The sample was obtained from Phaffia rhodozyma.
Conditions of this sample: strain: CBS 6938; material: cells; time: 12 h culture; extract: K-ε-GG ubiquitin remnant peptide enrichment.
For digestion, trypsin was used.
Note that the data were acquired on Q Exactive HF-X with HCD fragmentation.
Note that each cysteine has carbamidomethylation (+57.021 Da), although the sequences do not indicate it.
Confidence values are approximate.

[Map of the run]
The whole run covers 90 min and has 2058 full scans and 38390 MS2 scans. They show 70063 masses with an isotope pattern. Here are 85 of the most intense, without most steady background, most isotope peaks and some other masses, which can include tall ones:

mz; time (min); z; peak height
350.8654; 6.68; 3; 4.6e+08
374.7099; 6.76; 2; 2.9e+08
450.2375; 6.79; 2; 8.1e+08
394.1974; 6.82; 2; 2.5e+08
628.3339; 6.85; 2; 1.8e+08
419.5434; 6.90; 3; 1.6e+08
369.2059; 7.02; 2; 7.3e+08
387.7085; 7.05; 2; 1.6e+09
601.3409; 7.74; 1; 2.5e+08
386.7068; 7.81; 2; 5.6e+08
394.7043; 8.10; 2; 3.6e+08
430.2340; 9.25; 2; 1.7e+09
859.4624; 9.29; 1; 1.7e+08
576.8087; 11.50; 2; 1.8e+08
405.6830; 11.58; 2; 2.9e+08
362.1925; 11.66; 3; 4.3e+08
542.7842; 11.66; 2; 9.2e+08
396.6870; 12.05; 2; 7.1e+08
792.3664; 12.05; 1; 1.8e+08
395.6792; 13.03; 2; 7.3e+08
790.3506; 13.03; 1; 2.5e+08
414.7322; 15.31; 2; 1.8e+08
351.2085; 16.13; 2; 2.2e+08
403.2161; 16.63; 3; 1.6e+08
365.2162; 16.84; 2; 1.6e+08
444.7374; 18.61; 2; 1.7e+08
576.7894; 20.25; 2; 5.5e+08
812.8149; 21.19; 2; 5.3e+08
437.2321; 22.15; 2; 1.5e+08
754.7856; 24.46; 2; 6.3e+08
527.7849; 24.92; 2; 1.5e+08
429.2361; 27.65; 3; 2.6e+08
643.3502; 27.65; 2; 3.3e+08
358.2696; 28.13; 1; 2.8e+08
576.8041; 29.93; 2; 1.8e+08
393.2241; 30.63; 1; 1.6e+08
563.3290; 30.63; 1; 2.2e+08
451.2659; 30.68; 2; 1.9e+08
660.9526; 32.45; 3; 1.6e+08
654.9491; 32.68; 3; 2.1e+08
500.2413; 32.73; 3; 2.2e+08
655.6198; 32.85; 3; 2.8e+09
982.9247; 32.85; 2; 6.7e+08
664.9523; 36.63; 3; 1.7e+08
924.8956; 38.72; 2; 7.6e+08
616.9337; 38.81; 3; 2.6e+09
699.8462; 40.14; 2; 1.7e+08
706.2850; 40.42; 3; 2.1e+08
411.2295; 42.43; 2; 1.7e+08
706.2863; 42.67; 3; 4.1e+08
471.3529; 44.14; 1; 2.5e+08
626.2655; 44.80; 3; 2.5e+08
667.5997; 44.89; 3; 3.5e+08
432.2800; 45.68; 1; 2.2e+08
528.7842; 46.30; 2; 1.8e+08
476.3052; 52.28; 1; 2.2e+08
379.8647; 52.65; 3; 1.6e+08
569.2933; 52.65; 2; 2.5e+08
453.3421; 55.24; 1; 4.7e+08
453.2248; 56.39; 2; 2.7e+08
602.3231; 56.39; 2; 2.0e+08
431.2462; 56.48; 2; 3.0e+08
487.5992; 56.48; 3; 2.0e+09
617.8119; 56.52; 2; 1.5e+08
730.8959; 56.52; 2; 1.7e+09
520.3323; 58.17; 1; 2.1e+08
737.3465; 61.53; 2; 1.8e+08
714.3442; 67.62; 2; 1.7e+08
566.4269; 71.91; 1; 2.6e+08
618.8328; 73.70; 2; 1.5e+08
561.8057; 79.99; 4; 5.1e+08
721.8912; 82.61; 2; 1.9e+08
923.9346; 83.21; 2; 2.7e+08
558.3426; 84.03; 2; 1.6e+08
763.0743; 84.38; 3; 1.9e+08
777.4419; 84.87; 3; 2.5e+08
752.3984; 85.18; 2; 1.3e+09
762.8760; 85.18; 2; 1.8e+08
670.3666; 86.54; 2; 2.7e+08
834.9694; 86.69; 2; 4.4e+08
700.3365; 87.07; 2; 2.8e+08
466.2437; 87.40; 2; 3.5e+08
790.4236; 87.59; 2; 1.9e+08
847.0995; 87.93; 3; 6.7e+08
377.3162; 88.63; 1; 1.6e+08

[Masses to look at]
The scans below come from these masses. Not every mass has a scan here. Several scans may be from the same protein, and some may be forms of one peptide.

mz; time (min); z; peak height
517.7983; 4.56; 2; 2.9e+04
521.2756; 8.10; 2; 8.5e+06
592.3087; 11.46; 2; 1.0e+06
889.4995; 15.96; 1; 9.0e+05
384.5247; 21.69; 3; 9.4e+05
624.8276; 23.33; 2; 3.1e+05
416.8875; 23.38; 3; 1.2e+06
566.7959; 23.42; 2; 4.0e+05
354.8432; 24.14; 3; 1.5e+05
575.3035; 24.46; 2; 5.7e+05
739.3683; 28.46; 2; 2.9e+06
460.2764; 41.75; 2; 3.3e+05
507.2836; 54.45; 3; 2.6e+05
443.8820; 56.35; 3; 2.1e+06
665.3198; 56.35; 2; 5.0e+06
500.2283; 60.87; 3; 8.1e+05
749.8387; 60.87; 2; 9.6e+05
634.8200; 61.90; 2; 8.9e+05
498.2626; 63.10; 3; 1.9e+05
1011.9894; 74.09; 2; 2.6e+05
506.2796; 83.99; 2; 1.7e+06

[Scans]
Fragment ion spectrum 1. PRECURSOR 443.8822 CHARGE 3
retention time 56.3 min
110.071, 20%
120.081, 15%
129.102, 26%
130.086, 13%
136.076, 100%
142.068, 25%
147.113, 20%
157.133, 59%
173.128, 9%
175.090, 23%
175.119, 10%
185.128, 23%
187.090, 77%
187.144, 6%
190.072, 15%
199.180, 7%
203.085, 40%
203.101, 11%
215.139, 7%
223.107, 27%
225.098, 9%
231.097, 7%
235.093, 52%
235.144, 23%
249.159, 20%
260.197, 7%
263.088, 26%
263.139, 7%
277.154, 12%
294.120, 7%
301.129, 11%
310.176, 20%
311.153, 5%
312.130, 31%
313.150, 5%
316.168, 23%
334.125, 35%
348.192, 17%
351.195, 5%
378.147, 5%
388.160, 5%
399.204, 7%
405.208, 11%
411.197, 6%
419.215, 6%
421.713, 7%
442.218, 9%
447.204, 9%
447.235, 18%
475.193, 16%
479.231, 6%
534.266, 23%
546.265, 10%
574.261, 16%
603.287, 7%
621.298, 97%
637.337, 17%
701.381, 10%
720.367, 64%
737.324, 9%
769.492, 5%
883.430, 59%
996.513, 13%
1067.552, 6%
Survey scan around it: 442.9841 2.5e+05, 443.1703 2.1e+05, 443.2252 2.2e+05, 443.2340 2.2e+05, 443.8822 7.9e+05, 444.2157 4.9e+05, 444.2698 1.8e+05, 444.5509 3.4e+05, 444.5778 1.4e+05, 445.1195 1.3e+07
Ion assignments:
m/z 136.076: imm Y
m/z 621.298: y5+
m/z 720.367: y6+
m/z 157.133: int(AL-CO)
m/z 883.430: y7+
m/z 235.093: a2+
m/z 203.085: int(MA)
m/z 334.125: b3+
m/z 312.130: int(SSH)
m/z 129.102: y1-H2O+
m/z 263.088: b2+
m/z 316.168: int(MAL)
m/z 534.266: y4+
m/z 185.128: int(AL)
m/z 175.090: int(MA-CO)
m/z 235.144: int(YV-CO)
m/z 147.113: y1+
m/z 110.071: imm H
m/z 249.159: int(LY-CO)
m/z 310.176: y2+
m/z 447.235: y3+
m/z 348.192: int(ALY)
m/z 475.193: int(SSHY)
m/z 130.086: y1-NH3+
m/z 996.513: y8+
m/z 277.154: int(LY)
m/z 301.129: int(HY)
m/z 447.204: b4+
m/z 442.218: y7++
m/z 225.098: int(SH)
m/z 603.287: y5-H2O+
m/z 294.120: int(SSH-H2O)
m/z 263.139: int(YV)
m/z 419.215: a4+
m/z 479.231: int(MALY)
m/z 1067.552: y9+
m/z 411.197: int(VSSH)
m/z 311.153: y5++
m/z 388.160: int(SHY)
Likeliest peptide: MMALYVSSHYK (99%)
From: RNA cytidine acetyltransferase (NAT10, A0A0F7SQA9, Phaffia rhodozyma)

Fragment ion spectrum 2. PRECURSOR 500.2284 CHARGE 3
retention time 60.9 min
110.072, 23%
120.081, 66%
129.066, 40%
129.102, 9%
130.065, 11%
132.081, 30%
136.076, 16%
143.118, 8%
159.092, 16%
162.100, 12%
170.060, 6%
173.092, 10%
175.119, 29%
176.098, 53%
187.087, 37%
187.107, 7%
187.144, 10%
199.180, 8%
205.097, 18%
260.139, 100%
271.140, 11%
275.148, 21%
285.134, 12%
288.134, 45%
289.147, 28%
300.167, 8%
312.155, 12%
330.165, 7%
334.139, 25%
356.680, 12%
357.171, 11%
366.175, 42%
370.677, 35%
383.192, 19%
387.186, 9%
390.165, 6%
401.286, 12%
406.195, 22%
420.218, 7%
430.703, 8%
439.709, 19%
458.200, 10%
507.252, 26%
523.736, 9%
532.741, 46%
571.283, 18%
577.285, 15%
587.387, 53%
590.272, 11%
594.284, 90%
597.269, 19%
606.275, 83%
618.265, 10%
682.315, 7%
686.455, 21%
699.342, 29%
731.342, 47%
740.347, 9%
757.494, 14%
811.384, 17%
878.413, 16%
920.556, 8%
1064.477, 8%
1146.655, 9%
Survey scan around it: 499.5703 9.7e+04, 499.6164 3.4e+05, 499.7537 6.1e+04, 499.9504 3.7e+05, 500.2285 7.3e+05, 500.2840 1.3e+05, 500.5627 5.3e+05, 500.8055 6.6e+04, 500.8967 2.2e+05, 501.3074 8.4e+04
Ion assignments:
m/z 260.139: a2+
m/z 594.284: y6+
m/z 606.275: y11++
m/z 120.081: imm F
m/z 731.342: y7+
m/z 532.741: y10++
m/z 288.134: b2+
m/z 366.175: y7++
m/z 175.119: y1+
m/z 507.252: y5+
m/z 334.139: int(FGE)
m/z 110.072: imm H
m/z 597.269: y11-H2O++
m/z 439.709: y8++
m/z 205.097: int(FG)
m/z 159.092: imm W
m/z 878.413: y8+
m/z 285.134: int(FH)
m/z 357.171: y7-H2O++
m/z 618.265: b11-H2O++
m/z 523.736: y10-H2O++
m/z 430.703: y8-H2O++
m/z 1064.477: y10+
m/z 420.218: y4+
Likeliest peptide: TWFGEFHSSSSAR (99%)
From: Uncharacterized protein (A0A0F7SEP5, Phaffia rhodozyma)

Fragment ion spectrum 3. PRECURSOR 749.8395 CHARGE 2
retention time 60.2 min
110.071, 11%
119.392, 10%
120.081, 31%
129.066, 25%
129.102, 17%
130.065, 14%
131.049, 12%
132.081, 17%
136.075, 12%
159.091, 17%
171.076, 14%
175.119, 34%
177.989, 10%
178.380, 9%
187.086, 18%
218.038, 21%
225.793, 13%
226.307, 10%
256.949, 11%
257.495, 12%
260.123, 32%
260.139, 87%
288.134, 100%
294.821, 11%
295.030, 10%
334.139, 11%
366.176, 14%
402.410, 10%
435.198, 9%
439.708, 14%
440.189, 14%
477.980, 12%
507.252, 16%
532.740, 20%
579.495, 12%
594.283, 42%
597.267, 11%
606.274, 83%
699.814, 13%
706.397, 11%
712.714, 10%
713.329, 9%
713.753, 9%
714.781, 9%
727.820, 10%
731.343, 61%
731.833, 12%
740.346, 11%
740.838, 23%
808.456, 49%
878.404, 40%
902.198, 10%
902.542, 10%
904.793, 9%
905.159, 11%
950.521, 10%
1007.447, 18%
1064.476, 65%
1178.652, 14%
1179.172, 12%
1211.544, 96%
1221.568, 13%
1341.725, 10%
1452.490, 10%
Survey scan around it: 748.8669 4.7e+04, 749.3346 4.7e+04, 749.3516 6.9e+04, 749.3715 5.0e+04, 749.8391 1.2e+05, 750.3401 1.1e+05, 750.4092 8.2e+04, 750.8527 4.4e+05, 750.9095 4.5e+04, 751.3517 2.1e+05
Same neutral mass as scan 2, at another charge. Recurring here: scan 2's y6+, y7+, y7++, y8+, y8++, y10+, y10++ and y11++.
Ion assignments:
m/z 288.134: b2+
m/z 1211.544: y11+
m/z 260.139: a2+
m/z 606.274: y11++
m/z 1064.476: y10+
m/z 731.343: y7+
m/z 594.283: y6+
m/z 878.404: y8+
m/z 175.119: y1+
m/z 120.081: imm F
m/z 740.838: prec-H2O++
m/z 532.740: y10++
m/z 1007.447: y9+
m/z 159.091: imm W
m/z 507.252: y5+
m/z 366.176: y7++
m/z 439.708: y8++
m/z 334.139: int(FGE)
m/z 110.071: imm H
m/z 597.267: y11-H2O++
m/z 713.329: y7-H2O+
m/z 435.198: b3+
Likeliest peptide: TWFGEFHSSSSAR (99%)
From: Uncharacterized protein (A0A0F7SEP5, Phaffia rhodozyma)

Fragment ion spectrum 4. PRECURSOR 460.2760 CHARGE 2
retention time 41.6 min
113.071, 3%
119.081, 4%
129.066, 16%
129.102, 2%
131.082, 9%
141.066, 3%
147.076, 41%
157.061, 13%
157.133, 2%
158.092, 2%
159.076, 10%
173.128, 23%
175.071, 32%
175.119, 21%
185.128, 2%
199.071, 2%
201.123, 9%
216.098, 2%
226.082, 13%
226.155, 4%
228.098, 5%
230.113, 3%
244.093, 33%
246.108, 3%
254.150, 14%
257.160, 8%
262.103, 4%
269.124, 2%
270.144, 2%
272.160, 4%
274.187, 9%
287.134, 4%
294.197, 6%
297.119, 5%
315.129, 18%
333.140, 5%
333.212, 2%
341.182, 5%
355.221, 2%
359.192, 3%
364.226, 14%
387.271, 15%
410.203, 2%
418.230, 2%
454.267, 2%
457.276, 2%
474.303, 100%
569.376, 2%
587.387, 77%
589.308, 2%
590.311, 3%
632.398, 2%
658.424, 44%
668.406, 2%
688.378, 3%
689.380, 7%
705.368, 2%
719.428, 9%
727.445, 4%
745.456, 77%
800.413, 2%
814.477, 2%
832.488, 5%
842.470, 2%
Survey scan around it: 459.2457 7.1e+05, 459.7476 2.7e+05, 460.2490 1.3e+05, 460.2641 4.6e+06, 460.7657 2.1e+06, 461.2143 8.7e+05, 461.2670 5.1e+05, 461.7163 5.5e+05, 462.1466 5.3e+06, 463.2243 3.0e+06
Ion assignments:
m/z 173.128: a2+
m/z 719.428: y7+
m/z 201.123: b2+
m/z 129.102: y1-H2O+
m/z 333.212: y3+
m/z 632.398: y6+
m/z 270.144: b3-H2O+
Likeliest peptide: SLSTVVSVK (90%)
From: RNA cytidine acetyltransferase (NAT10, A0A0F7SQA9, Phaffia rhodozyma)
Likely co-fragmented peptide: SSSALSIVR, charge 2, m/z 460.26; its peaks: b2+ 175.071, y1+ 175.119, b3+ 262.103, y2+ 274.187, b4+ 333.140, y3+ 387.271, y4+ 474.303, y5+ 587.387, y6+ 658.424, y7+ 745.456, y8+ 832.488

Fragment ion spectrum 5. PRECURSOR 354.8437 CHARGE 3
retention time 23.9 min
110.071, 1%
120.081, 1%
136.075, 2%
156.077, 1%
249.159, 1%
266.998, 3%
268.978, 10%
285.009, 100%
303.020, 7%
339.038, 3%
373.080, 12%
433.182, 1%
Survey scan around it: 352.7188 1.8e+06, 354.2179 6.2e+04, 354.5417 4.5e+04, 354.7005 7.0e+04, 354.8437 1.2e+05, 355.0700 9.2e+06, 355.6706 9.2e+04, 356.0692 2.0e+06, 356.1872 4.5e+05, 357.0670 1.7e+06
Ion assignments:
m/z 136.075: imm Y
m/z 110.071: imm H
Likeliest peptide: CQLYHVSR (60%)
From: RNA cytidine acetyltransferase (NAT10, A0A0F7SQA9, Phaffia rhodozyma), if the peptide is right

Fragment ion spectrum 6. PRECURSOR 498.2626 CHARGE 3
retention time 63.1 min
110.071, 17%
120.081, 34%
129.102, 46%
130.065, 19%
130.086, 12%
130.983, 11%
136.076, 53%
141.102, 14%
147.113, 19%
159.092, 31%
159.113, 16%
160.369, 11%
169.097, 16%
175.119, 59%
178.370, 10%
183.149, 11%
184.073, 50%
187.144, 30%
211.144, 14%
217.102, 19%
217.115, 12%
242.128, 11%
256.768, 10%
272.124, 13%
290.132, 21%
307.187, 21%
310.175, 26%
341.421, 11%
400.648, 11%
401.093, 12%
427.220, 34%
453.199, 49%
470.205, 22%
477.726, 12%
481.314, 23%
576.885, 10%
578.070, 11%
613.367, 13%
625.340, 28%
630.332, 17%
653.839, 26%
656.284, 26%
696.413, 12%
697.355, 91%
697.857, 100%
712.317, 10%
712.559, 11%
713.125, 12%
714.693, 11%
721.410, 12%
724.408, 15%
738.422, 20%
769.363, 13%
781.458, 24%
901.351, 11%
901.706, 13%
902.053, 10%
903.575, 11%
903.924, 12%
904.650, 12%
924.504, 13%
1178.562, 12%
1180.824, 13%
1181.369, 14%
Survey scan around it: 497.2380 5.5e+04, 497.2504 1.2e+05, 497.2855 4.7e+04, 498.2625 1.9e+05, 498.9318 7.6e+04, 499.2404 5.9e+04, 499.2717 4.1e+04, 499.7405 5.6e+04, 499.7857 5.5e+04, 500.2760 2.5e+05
Ion assignments:
m/z 697.857: y11++ isotope
m/z 697.355: y11++
m/z 136.076: imm Y
m/z 129.102: y1-H2O+
m/z 159.092: imm W
m/z 625.340: b6+
m/z 653.839: y10++
m/z 656.284: y4+
m/z 310.175: y2+
m/z 470.205: y3+
m/z 147.113: y1+
m/z 169.097: b2-H2O+
m/z 159.113: a2+
m/z 724.408: b7+
m/z 769.363: y5+
m/z 696.413: a7+
m/z 130.086: y1-NH3+
Likeliest peptide: VSARPNVLWCYK (99%)
From: RNA cytidine acetyltransferase (NAT10, A0A0F7SQA9, Phaffia rhodozyma)

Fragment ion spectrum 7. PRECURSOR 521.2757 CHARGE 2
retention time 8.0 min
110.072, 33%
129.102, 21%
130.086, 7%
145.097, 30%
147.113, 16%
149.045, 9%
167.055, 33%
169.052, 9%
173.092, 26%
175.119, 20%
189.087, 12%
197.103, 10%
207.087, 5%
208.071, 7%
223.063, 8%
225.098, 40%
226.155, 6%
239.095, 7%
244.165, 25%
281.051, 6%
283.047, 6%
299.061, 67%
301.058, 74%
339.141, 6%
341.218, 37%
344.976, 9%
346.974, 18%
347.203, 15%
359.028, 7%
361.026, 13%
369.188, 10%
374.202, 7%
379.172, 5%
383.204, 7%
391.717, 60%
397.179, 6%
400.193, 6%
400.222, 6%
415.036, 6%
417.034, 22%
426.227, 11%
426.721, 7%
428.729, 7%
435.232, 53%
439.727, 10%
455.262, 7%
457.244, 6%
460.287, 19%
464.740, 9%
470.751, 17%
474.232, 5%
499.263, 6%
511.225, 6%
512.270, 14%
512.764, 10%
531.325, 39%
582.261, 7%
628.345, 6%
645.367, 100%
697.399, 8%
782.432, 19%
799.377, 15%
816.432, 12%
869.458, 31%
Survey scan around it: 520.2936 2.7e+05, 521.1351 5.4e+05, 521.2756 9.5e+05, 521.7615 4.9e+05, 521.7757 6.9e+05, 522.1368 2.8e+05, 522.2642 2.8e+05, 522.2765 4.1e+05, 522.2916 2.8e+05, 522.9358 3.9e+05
Ion assignments:
m/z 645.367: y6+
m/z 391.717: y7++
m/z 435.232: y8++
m/z 225.098: int(SH)
m/z 531.325: y5+
m/z 110.072: imm H
m/z 869.458: y8+
m/z 145.097: a2+
m/z 173.092: b2+
m/z 175.119: y1+
m/z 460.287: y4+
m/z 782.432: y7+
m/z 470.751: y9++
m/z 347.203: y3+
m/z 512.270: prec-H2O++
m/z 426.227: y8-H2O++
m/z 369.188: a4+
m/z 197.103: int(SH-CO)
m/z 512.764: prec-NH3++
m/z 426.721: y8-NH3++
m/z 582.261: b6+
m/z 383.204: y7-NH3++
m/z 511.225: b5+
m/z 397.179: b4+
m/z 400.222: int(NAIT)
m/z 628.345: y6-NH3+
m/z 339.141: int(SHN)
m/z 379.172: b4-H2O+
m/z 207.087: int(SH-H2O)
Likeliest peptide: TASHNAITAR (99%)
From: RNA cytidine acetyltransferase (NAT10, A0A0F7SQA9, Phaffia rhodozyma)

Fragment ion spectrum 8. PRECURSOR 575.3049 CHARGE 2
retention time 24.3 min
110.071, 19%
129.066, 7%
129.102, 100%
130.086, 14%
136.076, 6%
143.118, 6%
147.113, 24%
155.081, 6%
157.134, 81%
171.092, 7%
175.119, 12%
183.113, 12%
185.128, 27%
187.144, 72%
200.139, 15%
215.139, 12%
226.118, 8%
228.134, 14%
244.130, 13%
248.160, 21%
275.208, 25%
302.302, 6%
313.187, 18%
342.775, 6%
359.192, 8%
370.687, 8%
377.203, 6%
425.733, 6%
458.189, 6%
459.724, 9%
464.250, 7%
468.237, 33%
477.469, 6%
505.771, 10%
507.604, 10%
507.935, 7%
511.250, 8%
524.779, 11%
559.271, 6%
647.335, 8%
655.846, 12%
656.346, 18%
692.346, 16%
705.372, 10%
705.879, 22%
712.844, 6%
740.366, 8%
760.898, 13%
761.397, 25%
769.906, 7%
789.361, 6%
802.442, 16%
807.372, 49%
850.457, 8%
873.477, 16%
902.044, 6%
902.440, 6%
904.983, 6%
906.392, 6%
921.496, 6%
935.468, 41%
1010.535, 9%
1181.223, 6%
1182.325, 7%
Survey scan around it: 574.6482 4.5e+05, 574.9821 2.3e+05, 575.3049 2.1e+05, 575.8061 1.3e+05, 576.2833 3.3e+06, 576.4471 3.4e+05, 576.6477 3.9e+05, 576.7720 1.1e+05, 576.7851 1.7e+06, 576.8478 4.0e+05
Ion assignments:
m/z 129.102: y1-H2O+
m/z 187.144: a2+
m/z 807.372: y7+
m/z 935.468: y8+
m/z 468.237: y8++
m/z 147.113: y1+
m/z 248.160: y2+
m/z 692.346: y6+
m/z 130.086: y1-NH3+
m/z 215.139: b2+
m/z 524.779: y9++
m/z 459.724: y8-NH3++
m/z 359.192: y3-H2O+
m/z 377.203: y3+
m/z 902.440: b8+
m/z 789.361: y7-H2O+
Likeliest peptide: TLKDSLDETK (99%)
From: RNA cytidine acetyltransferase (NAT10, A0A0F7SQA9, Phaffia rhodozyma)
Likely co-fragmented peptide: AIQVATQHAGGLGQDKK, charge 3, m/z 574.65; its peaks: b2+ 185.128, y2+ 275.208, b3+ 313.187, y8+ 802.442, y9+ 873.477, y10+ 1010.535

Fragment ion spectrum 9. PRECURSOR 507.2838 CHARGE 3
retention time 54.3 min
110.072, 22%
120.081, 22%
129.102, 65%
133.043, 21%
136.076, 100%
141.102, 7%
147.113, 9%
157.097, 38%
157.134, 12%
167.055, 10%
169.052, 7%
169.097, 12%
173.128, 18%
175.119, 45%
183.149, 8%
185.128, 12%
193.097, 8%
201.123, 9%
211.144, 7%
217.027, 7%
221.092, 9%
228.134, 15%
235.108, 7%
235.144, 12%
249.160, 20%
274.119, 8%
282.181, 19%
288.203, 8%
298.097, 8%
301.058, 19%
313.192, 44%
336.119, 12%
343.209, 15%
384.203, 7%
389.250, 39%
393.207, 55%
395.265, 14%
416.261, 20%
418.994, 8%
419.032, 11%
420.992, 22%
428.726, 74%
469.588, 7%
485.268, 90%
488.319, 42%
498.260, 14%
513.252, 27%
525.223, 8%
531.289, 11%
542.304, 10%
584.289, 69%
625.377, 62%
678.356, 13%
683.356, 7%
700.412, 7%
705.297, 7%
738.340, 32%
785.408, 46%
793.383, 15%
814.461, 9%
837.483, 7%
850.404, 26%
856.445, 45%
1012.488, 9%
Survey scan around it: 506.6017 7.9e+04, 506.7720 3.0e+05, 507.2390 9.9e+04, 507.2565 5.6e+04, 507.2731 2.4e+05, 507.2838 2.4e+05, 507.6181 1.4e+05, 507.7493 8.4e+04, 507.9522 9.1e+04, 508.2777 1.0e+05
Ion assignments:
m/z 584.289: y5+
m/z 175.119: y1+
m/z 513.252: y4+
m/z 110.072: imm H
m/z 282.181: b3+
m/z 395.265: b4+
m/z 1012.488: y9+
m/z 183.149: a2+
m/z 211.144: b2+
m/z 683.356: y6+
m/z 469.588: y13+++
m/z 837.483: b8+
Likeliest peptide: IPALITNNVASNHR (99%)
From: RNA cytidine acetyltransferase (NAT10, A0A0F7SQA9, Phaffia rhodozyma)

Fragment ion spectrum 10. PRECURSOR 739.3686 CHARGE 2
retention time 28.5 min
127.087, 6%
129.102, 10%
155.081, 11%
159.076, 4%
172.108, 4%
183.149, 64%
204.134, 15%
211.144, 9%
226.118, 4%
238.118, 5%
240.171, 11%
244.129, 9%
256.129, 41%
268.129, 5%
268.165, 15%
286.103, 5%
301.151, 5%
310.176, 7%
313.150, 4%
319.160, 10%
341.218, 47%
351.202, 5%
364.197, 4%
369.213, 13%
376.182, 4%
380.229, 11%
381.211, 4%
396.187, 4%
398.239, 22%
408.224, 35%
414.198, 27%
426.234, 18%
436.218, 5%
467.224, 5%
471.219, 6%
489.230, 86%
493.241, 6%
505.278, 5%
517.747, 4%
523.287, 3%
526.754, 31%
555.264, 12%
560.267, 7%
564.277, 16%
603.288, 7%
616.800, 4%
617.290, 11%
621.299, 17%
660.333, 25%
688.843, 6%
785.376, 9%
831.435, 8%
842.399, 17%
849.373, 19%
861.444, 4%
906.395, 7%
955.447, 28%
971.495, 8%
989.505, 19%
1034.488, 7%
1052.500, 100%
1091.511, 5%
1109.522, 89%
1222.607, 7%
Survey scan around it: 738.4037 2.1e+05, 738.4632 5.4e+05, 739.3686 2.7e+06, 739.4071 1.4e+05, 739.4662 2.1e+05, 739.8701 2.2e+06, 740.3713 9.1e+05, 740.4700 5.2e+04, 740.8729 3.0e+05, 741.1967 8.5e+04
Ion assignments: nothing assigned
Likeliest peptide: no peptide assigned

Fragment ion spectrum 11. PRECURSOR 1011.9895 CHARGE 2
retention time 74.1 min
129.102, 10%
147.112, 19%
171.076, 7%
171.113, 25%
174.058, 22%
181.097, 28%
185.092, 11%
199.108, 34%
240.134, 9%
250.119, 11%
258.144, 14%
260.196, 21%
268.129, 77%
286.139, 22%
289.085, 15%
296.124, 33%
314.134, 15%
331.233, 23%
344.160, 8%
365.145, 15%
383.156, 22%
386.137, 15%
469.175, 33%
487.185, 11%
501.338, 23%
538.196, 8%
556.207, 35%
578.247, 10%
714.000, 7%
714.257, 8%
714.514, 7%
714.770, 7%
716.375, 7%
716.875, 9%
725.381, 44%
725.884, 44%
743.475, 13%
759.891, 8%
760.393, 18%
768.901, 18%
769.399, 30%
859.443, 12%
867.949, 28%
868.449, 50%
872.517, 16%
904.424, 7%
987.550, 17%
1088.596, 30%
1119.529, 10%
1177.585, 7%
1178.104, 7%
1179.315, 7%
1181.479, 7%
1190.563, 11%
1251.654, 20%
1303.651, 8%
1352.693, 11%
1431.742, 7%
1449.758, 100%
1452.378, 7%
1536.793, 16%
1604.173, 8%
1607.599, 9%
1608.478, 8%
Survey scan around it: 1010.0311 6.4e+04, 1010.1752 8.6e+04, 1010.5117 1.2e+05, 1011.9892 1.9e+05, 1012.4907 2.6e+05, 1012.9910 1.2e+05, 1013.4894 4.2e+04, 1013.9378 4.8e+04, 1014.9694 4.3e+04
Ion assignments:
m/z 1449.758: y12+
m/z 268.129: int(PTS-H2O)
m/z 868.449: y15++ isotope
m/z 725.884: y12++ isotope
m/z 725.381: y12++
m/z 556.207: b5-H2O+
m/z 199.108: int(PT)
m/z 469.175: b4-H2O+
m/z 296.124: int(DPT-H2O)
m/z 769.399: y13++ isotope
m/z 1088.596: y9+
m/z 181.097: int(PT-H2O)
m/z 867.949: y15++
m/z 171.113: int(GL)
m/z 331.233: y3+
m/z 501.338: y5+
m/z 286.139: int(PTS)
m/z 174.058: b1+
m/z 260.196: y2+
m/z 1251.654: y10+
m/z 147.112: y1+
m/z 768.901: y13++
m/z 987.550: y8+
m/z 872.517: y7+
m/z 1536.793: y13+
m/z 289.085: b2+
m/z 314.134: int(DPT)
m/z 386.137: b3+
m/z 743.475: y6+
m/z 859.443: y15-NH3++
m/z 487.185: b4+
m/z 185.092: int(SP)
m/z 1352.693: y11+
m/z 129.102: y1-H2O+
m/z 578.247: int(PTYTD)
m/z 716.875: y12-NH3++
m/z 759.891: y13-H2O++
m/z 716.375: y12-H2O++
m/z 1431.742: y12-H2O+
Likeliest peptide: [+42.0106]-MDPTSPTYTDEK[+114.0429]GLALK (99%)
From: Amino acid transporters (A0A0F7SHI0, Phaffia rhodozyma)

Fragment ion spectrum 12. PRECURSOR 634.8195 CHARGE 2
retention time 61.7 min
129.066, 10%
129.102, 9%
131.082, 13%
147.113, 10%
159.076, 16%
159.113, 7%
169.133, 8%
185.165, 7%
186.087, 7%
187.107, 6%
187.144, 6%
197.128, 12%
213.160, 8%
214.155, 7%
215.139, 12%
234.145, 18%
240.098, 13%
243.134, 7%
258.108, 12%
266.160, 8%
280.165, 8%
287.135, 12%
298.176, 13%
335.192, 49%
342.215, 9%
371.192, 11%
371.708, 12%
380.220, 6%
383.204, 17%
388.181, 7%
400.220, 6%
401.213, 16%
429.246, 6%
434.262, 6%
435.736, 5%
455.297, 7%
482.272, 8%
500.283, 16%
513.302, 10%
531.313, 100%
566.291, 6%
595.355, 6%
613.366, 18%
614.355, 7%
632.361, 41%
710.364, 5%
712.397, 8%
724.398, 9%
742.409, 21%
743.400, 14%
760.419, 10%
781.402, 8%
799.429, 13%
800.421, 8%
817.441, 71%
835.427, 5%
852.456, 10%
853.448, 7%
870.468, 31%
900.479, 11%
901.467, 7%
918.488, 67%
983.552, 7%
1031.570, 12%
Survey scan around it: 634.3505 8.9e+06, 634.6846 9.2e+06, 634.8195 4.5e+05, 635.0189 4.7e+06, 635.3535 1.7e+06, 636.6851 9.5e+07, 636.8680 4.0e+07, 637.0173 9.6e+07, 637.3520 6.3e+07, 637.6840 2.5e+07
Ion assignments:
m/z 342.215: y3-NH3+
m/z 781.402: y7+
m/z 159.113: a2+
m/z 187.107: b2+
m/z 710.364: y6+
Likeliest peptide: SVATEAGMYAIR (50%)
From: 26s proteasome subunit p45 (A0A0F7SS10, Phaffia rhodozyma), if the peptide is right

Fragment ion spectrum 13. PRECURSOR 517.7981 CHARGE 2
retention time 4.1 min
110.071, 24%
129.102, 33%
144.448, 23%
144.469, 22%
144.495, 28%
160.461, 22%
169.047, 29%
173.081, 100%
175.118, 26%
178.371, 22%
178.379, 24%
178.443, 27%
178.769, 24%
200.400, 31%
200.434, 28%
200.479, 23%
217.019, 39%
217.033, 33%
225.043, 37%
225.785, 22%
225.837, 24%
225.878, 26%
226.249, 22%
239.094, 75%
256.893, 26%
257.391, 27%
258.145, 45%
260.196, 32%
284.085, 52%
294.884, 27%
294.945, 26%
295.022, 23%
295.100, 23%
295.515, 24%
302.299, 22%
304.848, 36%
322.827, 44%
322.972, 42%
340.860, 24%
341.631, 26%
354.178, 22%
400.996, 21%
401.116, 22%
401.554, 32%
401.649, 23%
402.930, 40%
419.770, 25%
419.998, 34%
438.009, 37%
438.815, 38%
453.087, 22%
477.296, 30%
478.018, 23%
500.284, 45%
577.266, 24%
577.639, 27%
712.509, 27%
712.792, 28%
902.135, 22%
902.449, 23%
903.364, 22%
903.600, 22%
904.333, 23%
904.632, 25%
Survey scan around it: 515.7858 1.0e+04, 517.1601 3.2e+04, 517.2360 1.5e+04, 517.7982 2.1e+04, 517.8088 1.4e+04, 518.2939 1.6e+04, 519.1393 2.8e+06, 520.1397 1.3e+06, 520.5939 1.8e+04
Ion assignments: nothing assigned
Likeliest peptide: not identified

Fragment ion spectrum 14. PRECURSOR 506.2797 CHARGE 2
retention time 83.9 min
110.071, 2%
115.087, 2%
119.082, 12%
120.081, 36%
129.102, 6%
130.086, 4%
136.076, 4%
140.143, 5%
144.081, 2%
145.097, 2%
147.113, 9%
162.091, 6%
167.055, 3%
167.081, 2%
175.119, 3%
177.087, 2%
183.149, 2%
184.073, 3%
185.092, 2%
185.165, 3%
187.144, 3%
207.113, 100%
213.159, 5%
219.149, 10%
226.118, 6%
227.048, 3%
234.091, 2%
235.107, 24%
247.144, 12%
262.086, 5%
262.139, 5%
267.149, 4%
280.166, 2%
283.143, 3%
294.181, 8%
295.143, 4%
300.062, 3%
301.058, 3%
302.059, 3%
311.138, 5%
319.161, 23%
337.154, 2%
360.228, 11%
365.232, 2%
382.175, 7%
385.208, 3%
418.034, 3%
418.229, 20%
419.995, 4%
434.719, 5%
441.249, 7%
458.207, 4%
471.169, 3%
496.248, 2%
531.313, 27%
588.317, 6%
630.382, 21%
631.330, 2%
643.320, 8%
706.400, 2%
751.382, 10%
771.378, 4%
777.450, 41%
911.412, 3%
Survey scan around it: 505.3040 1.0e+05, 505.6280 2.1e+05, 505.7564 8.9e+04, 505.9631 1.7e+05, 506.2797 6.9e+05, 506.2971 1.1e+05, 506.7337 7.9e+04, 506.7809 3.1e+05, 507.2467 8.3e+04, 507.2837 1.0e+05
Ion assignments:
m/z 207.113: a2+
m/z 777.450: y7+
m/z 120.081: imm F
m/z 531.313: y5+
m/z 235.107: b2+
m/z 319.161: y3+
m/z 630.382: y6+
m/z 418.229: y4+
m/z 247.144: int(FV)
m/z 360.228: int(FVL)
m/z 219.149: int(FV-CO)
m/z 147.113: y1+
m/z 382.175: b3+
m/z 129.102: y1-H2O+
m/z 213.159: int(VL)
m/z 262.139: y2+
m/z 267.149: int(FF-CO)
m/z 295.143: int(FF)
m/z 130.086: y1-NH3+
m/z 385.208: int(LVGD)
m/z 185.165: int(VL-CO)
Likeliest peptide: SFFVLVGDK (99%)
From: RNA cytidine acetyltransferase (NAT10, A0A0F7SQA9, Phaffia rhodozyma)
Likely co-fragmented peptide: TCYFFFK, charge 2, m/z 506.73; its peaks: b2+ 262.086, y2+ 294.181, y3+ 441.249, y4+ 588.317, y5+ 751.382, y6+ 911.412

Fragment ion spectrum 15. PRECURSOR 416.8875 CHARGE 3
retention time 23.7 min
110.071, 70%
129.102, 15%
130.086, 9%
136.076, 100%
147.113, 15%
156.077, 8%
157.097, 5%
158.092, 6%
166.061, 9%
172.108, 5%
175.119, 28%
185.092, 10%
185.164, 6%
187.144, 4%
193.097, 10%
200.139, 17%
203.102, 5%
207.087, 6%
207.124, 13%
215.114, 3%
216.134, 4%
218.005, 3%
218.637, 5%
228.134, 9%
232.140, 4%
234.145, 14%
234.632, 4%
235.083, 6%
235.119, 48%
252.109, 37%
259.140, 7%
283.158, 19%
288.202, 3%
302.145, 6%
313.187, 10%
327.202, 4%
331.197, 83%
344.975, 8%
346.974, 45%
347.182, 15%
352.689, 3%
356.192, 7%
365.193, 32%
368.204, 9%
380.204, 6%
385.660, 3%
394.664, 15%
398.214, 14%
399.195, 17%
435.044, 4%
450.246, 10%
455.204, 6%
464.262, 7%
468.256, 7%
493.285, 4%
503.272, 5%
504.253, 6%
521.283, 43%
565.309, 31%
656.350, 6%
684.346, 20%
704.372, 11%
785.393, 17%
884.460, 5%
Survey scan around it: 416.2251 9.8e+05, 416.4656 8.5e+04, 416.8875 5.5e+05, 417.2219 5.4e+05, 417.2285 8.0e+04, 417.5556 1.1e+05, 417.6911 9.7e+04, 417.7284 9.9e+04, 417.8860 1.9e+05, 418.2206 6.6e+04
Ion assignments:
m/z 136.076: imm Y
m/z 331.197: y3+
m/z 110.071: imm H
m/z 235.119: int(PH)
m/z 521.283: b5+
m/z 252.109: b2+
m/z 365.193: b3+
m/z 565.309: y5+
m/z 684.346: b6+
m/z 283.158: y5++
m/z 200.139: int(NL-CO)
m/z 785.393: y7+
m/z 147.113: y1+
m/z 129.102: y1-H2O+
m/z 347.182: b3-H2O+
m/z 234.145: y2+
m/z 207.124: int(PH-CO)
m/z 313.187: y3-H2O+
m/z 185.092: int(PS)
m/z 450.246: y4-H2O+
m/z 130.086: y1-NH3+
m/z 228.134: int(NL)
m/z 464.262: b4+
m/z 468.256: y4+
m/z 656.350: a6+
m/z 235.083: b2-NH3+
m/z 504.253: b5-NH3+
m/z 455.204: int(GYPH)
m/z 884.460: y8+
m/z 157.097: y3-H2O++
m/z 503.272: b5-H2O+
m/z 493.285: a5+
m/z 234.632: y4++
m/z 216.134: y2-H2O+
m/z 327.202: int(NLV)
Likeliest peptide: HNLVGYPHPSK (99%)
From: RNA cytidine acetyltransferase (NAT10, A0A0F7SQA9, Phaffia rhodozyma)

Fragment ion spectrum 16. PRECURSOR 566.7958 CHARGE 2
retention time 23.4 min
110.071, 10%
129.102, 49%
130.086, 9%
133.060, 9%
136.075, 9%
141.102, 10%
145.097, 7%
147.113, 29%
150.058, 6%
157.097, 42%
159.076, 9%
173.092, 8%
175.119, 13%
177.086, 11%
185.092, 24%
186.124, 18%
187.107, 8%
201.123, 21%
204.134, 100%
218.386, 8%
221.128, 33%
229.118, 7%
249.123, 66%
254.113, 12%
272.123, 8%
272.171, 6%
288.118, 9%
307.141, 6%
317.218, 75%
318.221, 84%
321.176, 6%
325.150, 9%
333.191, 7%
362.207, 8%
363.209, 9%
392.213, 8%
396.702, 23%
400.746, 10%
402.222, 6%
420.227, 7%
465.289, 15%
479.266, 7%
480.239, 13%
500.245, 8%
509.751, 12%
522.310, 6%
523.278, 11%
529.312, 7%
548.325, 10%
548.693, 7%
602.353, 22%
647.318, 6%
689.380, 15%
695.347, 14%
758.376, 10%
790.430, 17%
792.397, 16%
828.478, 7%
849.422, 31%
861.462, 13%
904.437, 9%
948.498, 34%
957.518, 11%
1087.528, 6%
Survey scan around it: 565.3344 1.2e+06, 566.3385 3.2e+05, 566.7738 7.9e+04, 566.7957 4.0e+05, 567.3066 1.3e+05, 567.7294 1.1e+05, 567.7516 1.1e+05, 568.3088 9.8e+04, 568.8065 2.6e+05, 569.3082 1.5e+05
Ion assignments:
m/z 129.102: y1-H2O+
m/z 157.097: a2+
m/z 948.498: y10+
m/z 147.113: y1+
m/z 185.092: b2+
m/z 602.353: y6+
m/z 790.430: y8+
m/z 689.380: y7+
m/z 861.462: y9+
m/z 254.113: b3-H2O+
m/z 523.278: y11++
m/z 325.150: b4-H2O+
m/z 130.086: y1-NH3+
m/z 392.213: y4+
m/z 272.123: b3+
m/z 321.176: y3+
Likeliest peptide: SPSATSPLASSK (99%)
From: Uncharacterized protein (A0A0F7SEP5, Phaffia rhodozyma)

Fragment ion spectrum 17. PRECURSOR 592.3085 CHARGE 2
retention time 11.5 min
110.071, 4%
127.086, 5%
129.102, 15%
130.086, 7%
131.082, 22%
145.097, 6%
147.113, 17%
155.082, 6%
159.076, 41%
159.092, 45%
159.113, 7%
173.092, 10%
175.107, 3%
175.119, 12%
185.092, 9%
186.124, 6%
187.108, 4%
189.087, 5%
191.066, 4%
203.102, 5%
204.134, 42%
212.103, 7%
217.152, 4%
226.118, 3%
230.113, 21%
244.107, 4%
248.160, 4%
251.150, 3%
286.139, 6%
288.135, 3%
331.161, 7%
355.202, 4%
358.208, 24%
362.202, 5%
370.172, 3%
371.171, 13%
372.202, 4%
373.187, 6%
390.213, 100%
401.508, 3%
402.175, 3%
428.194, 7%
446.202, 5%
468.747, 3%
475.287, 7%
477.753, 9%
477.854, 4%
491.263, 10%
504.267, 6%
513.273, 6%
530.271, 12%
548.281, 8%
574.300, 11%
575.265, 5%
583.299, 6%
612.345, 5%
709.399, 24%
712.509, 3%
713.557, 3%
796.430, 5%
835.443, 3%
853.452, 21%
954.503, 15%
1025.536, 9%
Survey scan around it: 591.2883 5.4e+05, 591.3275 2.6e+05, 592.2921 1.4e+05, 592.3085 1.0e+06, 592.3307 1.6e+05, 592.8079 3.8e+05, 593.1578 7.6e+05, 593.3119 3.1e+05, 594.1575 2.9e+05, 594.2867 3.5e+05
Ion assignments:
m/z 159.076: b2+
m/z 709.399: y6+
m/z 131.082: a2+
m/z 853.452: y8+
m/z 230.113: b3+
m/z 147.113: y1+
m/z 129.102: y1-H2O+
m/z 954.503: y9+
m/z 173.092: int(AT)
m/z 1025.536: y10+
m/z 477.753: y9++
m/z 185.092: int(SP)
m/z 331.161: b4+
m/z 212.103: b3-H2O+
m/z 475.287: y4+
m/z 130.086: y1-NH3+
m/z 155.082: int(AT-H2O)
m/z 504.267: y10-H2O++
m/z 513.273: y10++
m/z 145.097: int(AT-CO)
m/z 583.299: prec-H2O++
m/z 362.202: y3+
m/z 612.345: y5+
m/z 796.430: y7+
m/z 110.071: imm H
m/z 248.160: y2+
m/z 355.202: y6++
m/z 835.443: y8-H2O+
m/z 251.150: int(HL)
m/z 468.747: y9-H2O++
m/z 370.172: b5-H2O+
Likeliest peptide: SAATGSPHLNTK (99%)
From: Uncharacterized protein (A0A0F7SEP5, Phaffia rhodozyma)

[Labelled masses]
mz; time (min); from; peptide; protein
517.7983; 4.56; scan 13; unknown; -
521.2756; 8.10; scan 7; TASHNAITAR; NAT10
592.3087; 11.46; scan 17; SAATGSPHLNTK; Uncharacterized protein (A0A0F7SEP5)
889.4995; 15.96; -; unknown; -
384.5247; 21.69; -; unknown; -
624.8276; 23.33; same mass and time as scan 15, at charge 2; HNLVGYPHPSK; NAT10
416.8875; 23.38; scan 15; HNLVGYPHPSK; NAT10
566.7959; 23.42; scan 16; SPSATSPLASSK; Uncharacterized protein (A0A0F7SEP5)
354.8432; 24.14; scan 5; CQLYHVSR (uncertain); NAT10, if the peptide is right
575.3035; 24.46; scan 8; TLKDSLDETK; NAT10
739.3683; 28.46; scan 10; unknown; -
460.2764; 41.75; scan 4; SLSTVVSVK; NAT10
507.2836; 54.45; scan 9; IPALITNNVASNHR; NAT10
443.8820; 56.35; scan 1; MMALYVSSHYK; NAT10
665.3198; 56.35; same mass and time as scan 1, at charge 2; MMALYVSSHYK; NAT10
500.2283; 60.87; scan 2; TWFGEFHSSSSAR; Uncharacterized protein (A0A0F7SEP5)
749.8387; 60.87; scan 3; TWFGEFHSSSSAR; Uncharacterized protein (A0A0F7SEP5)
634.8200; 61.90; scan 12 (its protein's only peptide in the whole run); SVATEAGMYAIR (only a guess); 26s proteasome subunit p45 (A0A0F7SS10), if the peptide is right (rests on one peptide)
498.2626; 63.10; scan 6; VSARPNVLWCYK; NAT10
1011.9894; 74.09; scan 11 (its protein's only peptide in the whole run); [+42.0106]-MDPTSPTYTDEK[+114.0429]GLALK; Amino acid transporters (A0A0F7SHI0) (rests on one peptide)
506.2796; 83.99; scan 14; SFFVLVGDK; NAT10

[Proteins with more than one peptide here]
- Scans 1, 4, 6, 7, 8, 9, 14 and 15: 8 peptides of RNA cytidine acetyltransferase (NAT10, A0A0F7SQA9, Phaffia rhodozyma). These scans cover residues 9-31, 48-59, 172-181, 238-247, 505-515, 540-550 and 1039-1047 of its 1092 residues. Scan 5 may belong here too.
- Scans 2, 3, 16 and 17: 3 peptides of Uncharacterized protein (A0A0F7SEP5, Phaffia rhodozyma). These scans cover residues 9-20, 61-73 and 86-97 of its 825 residues.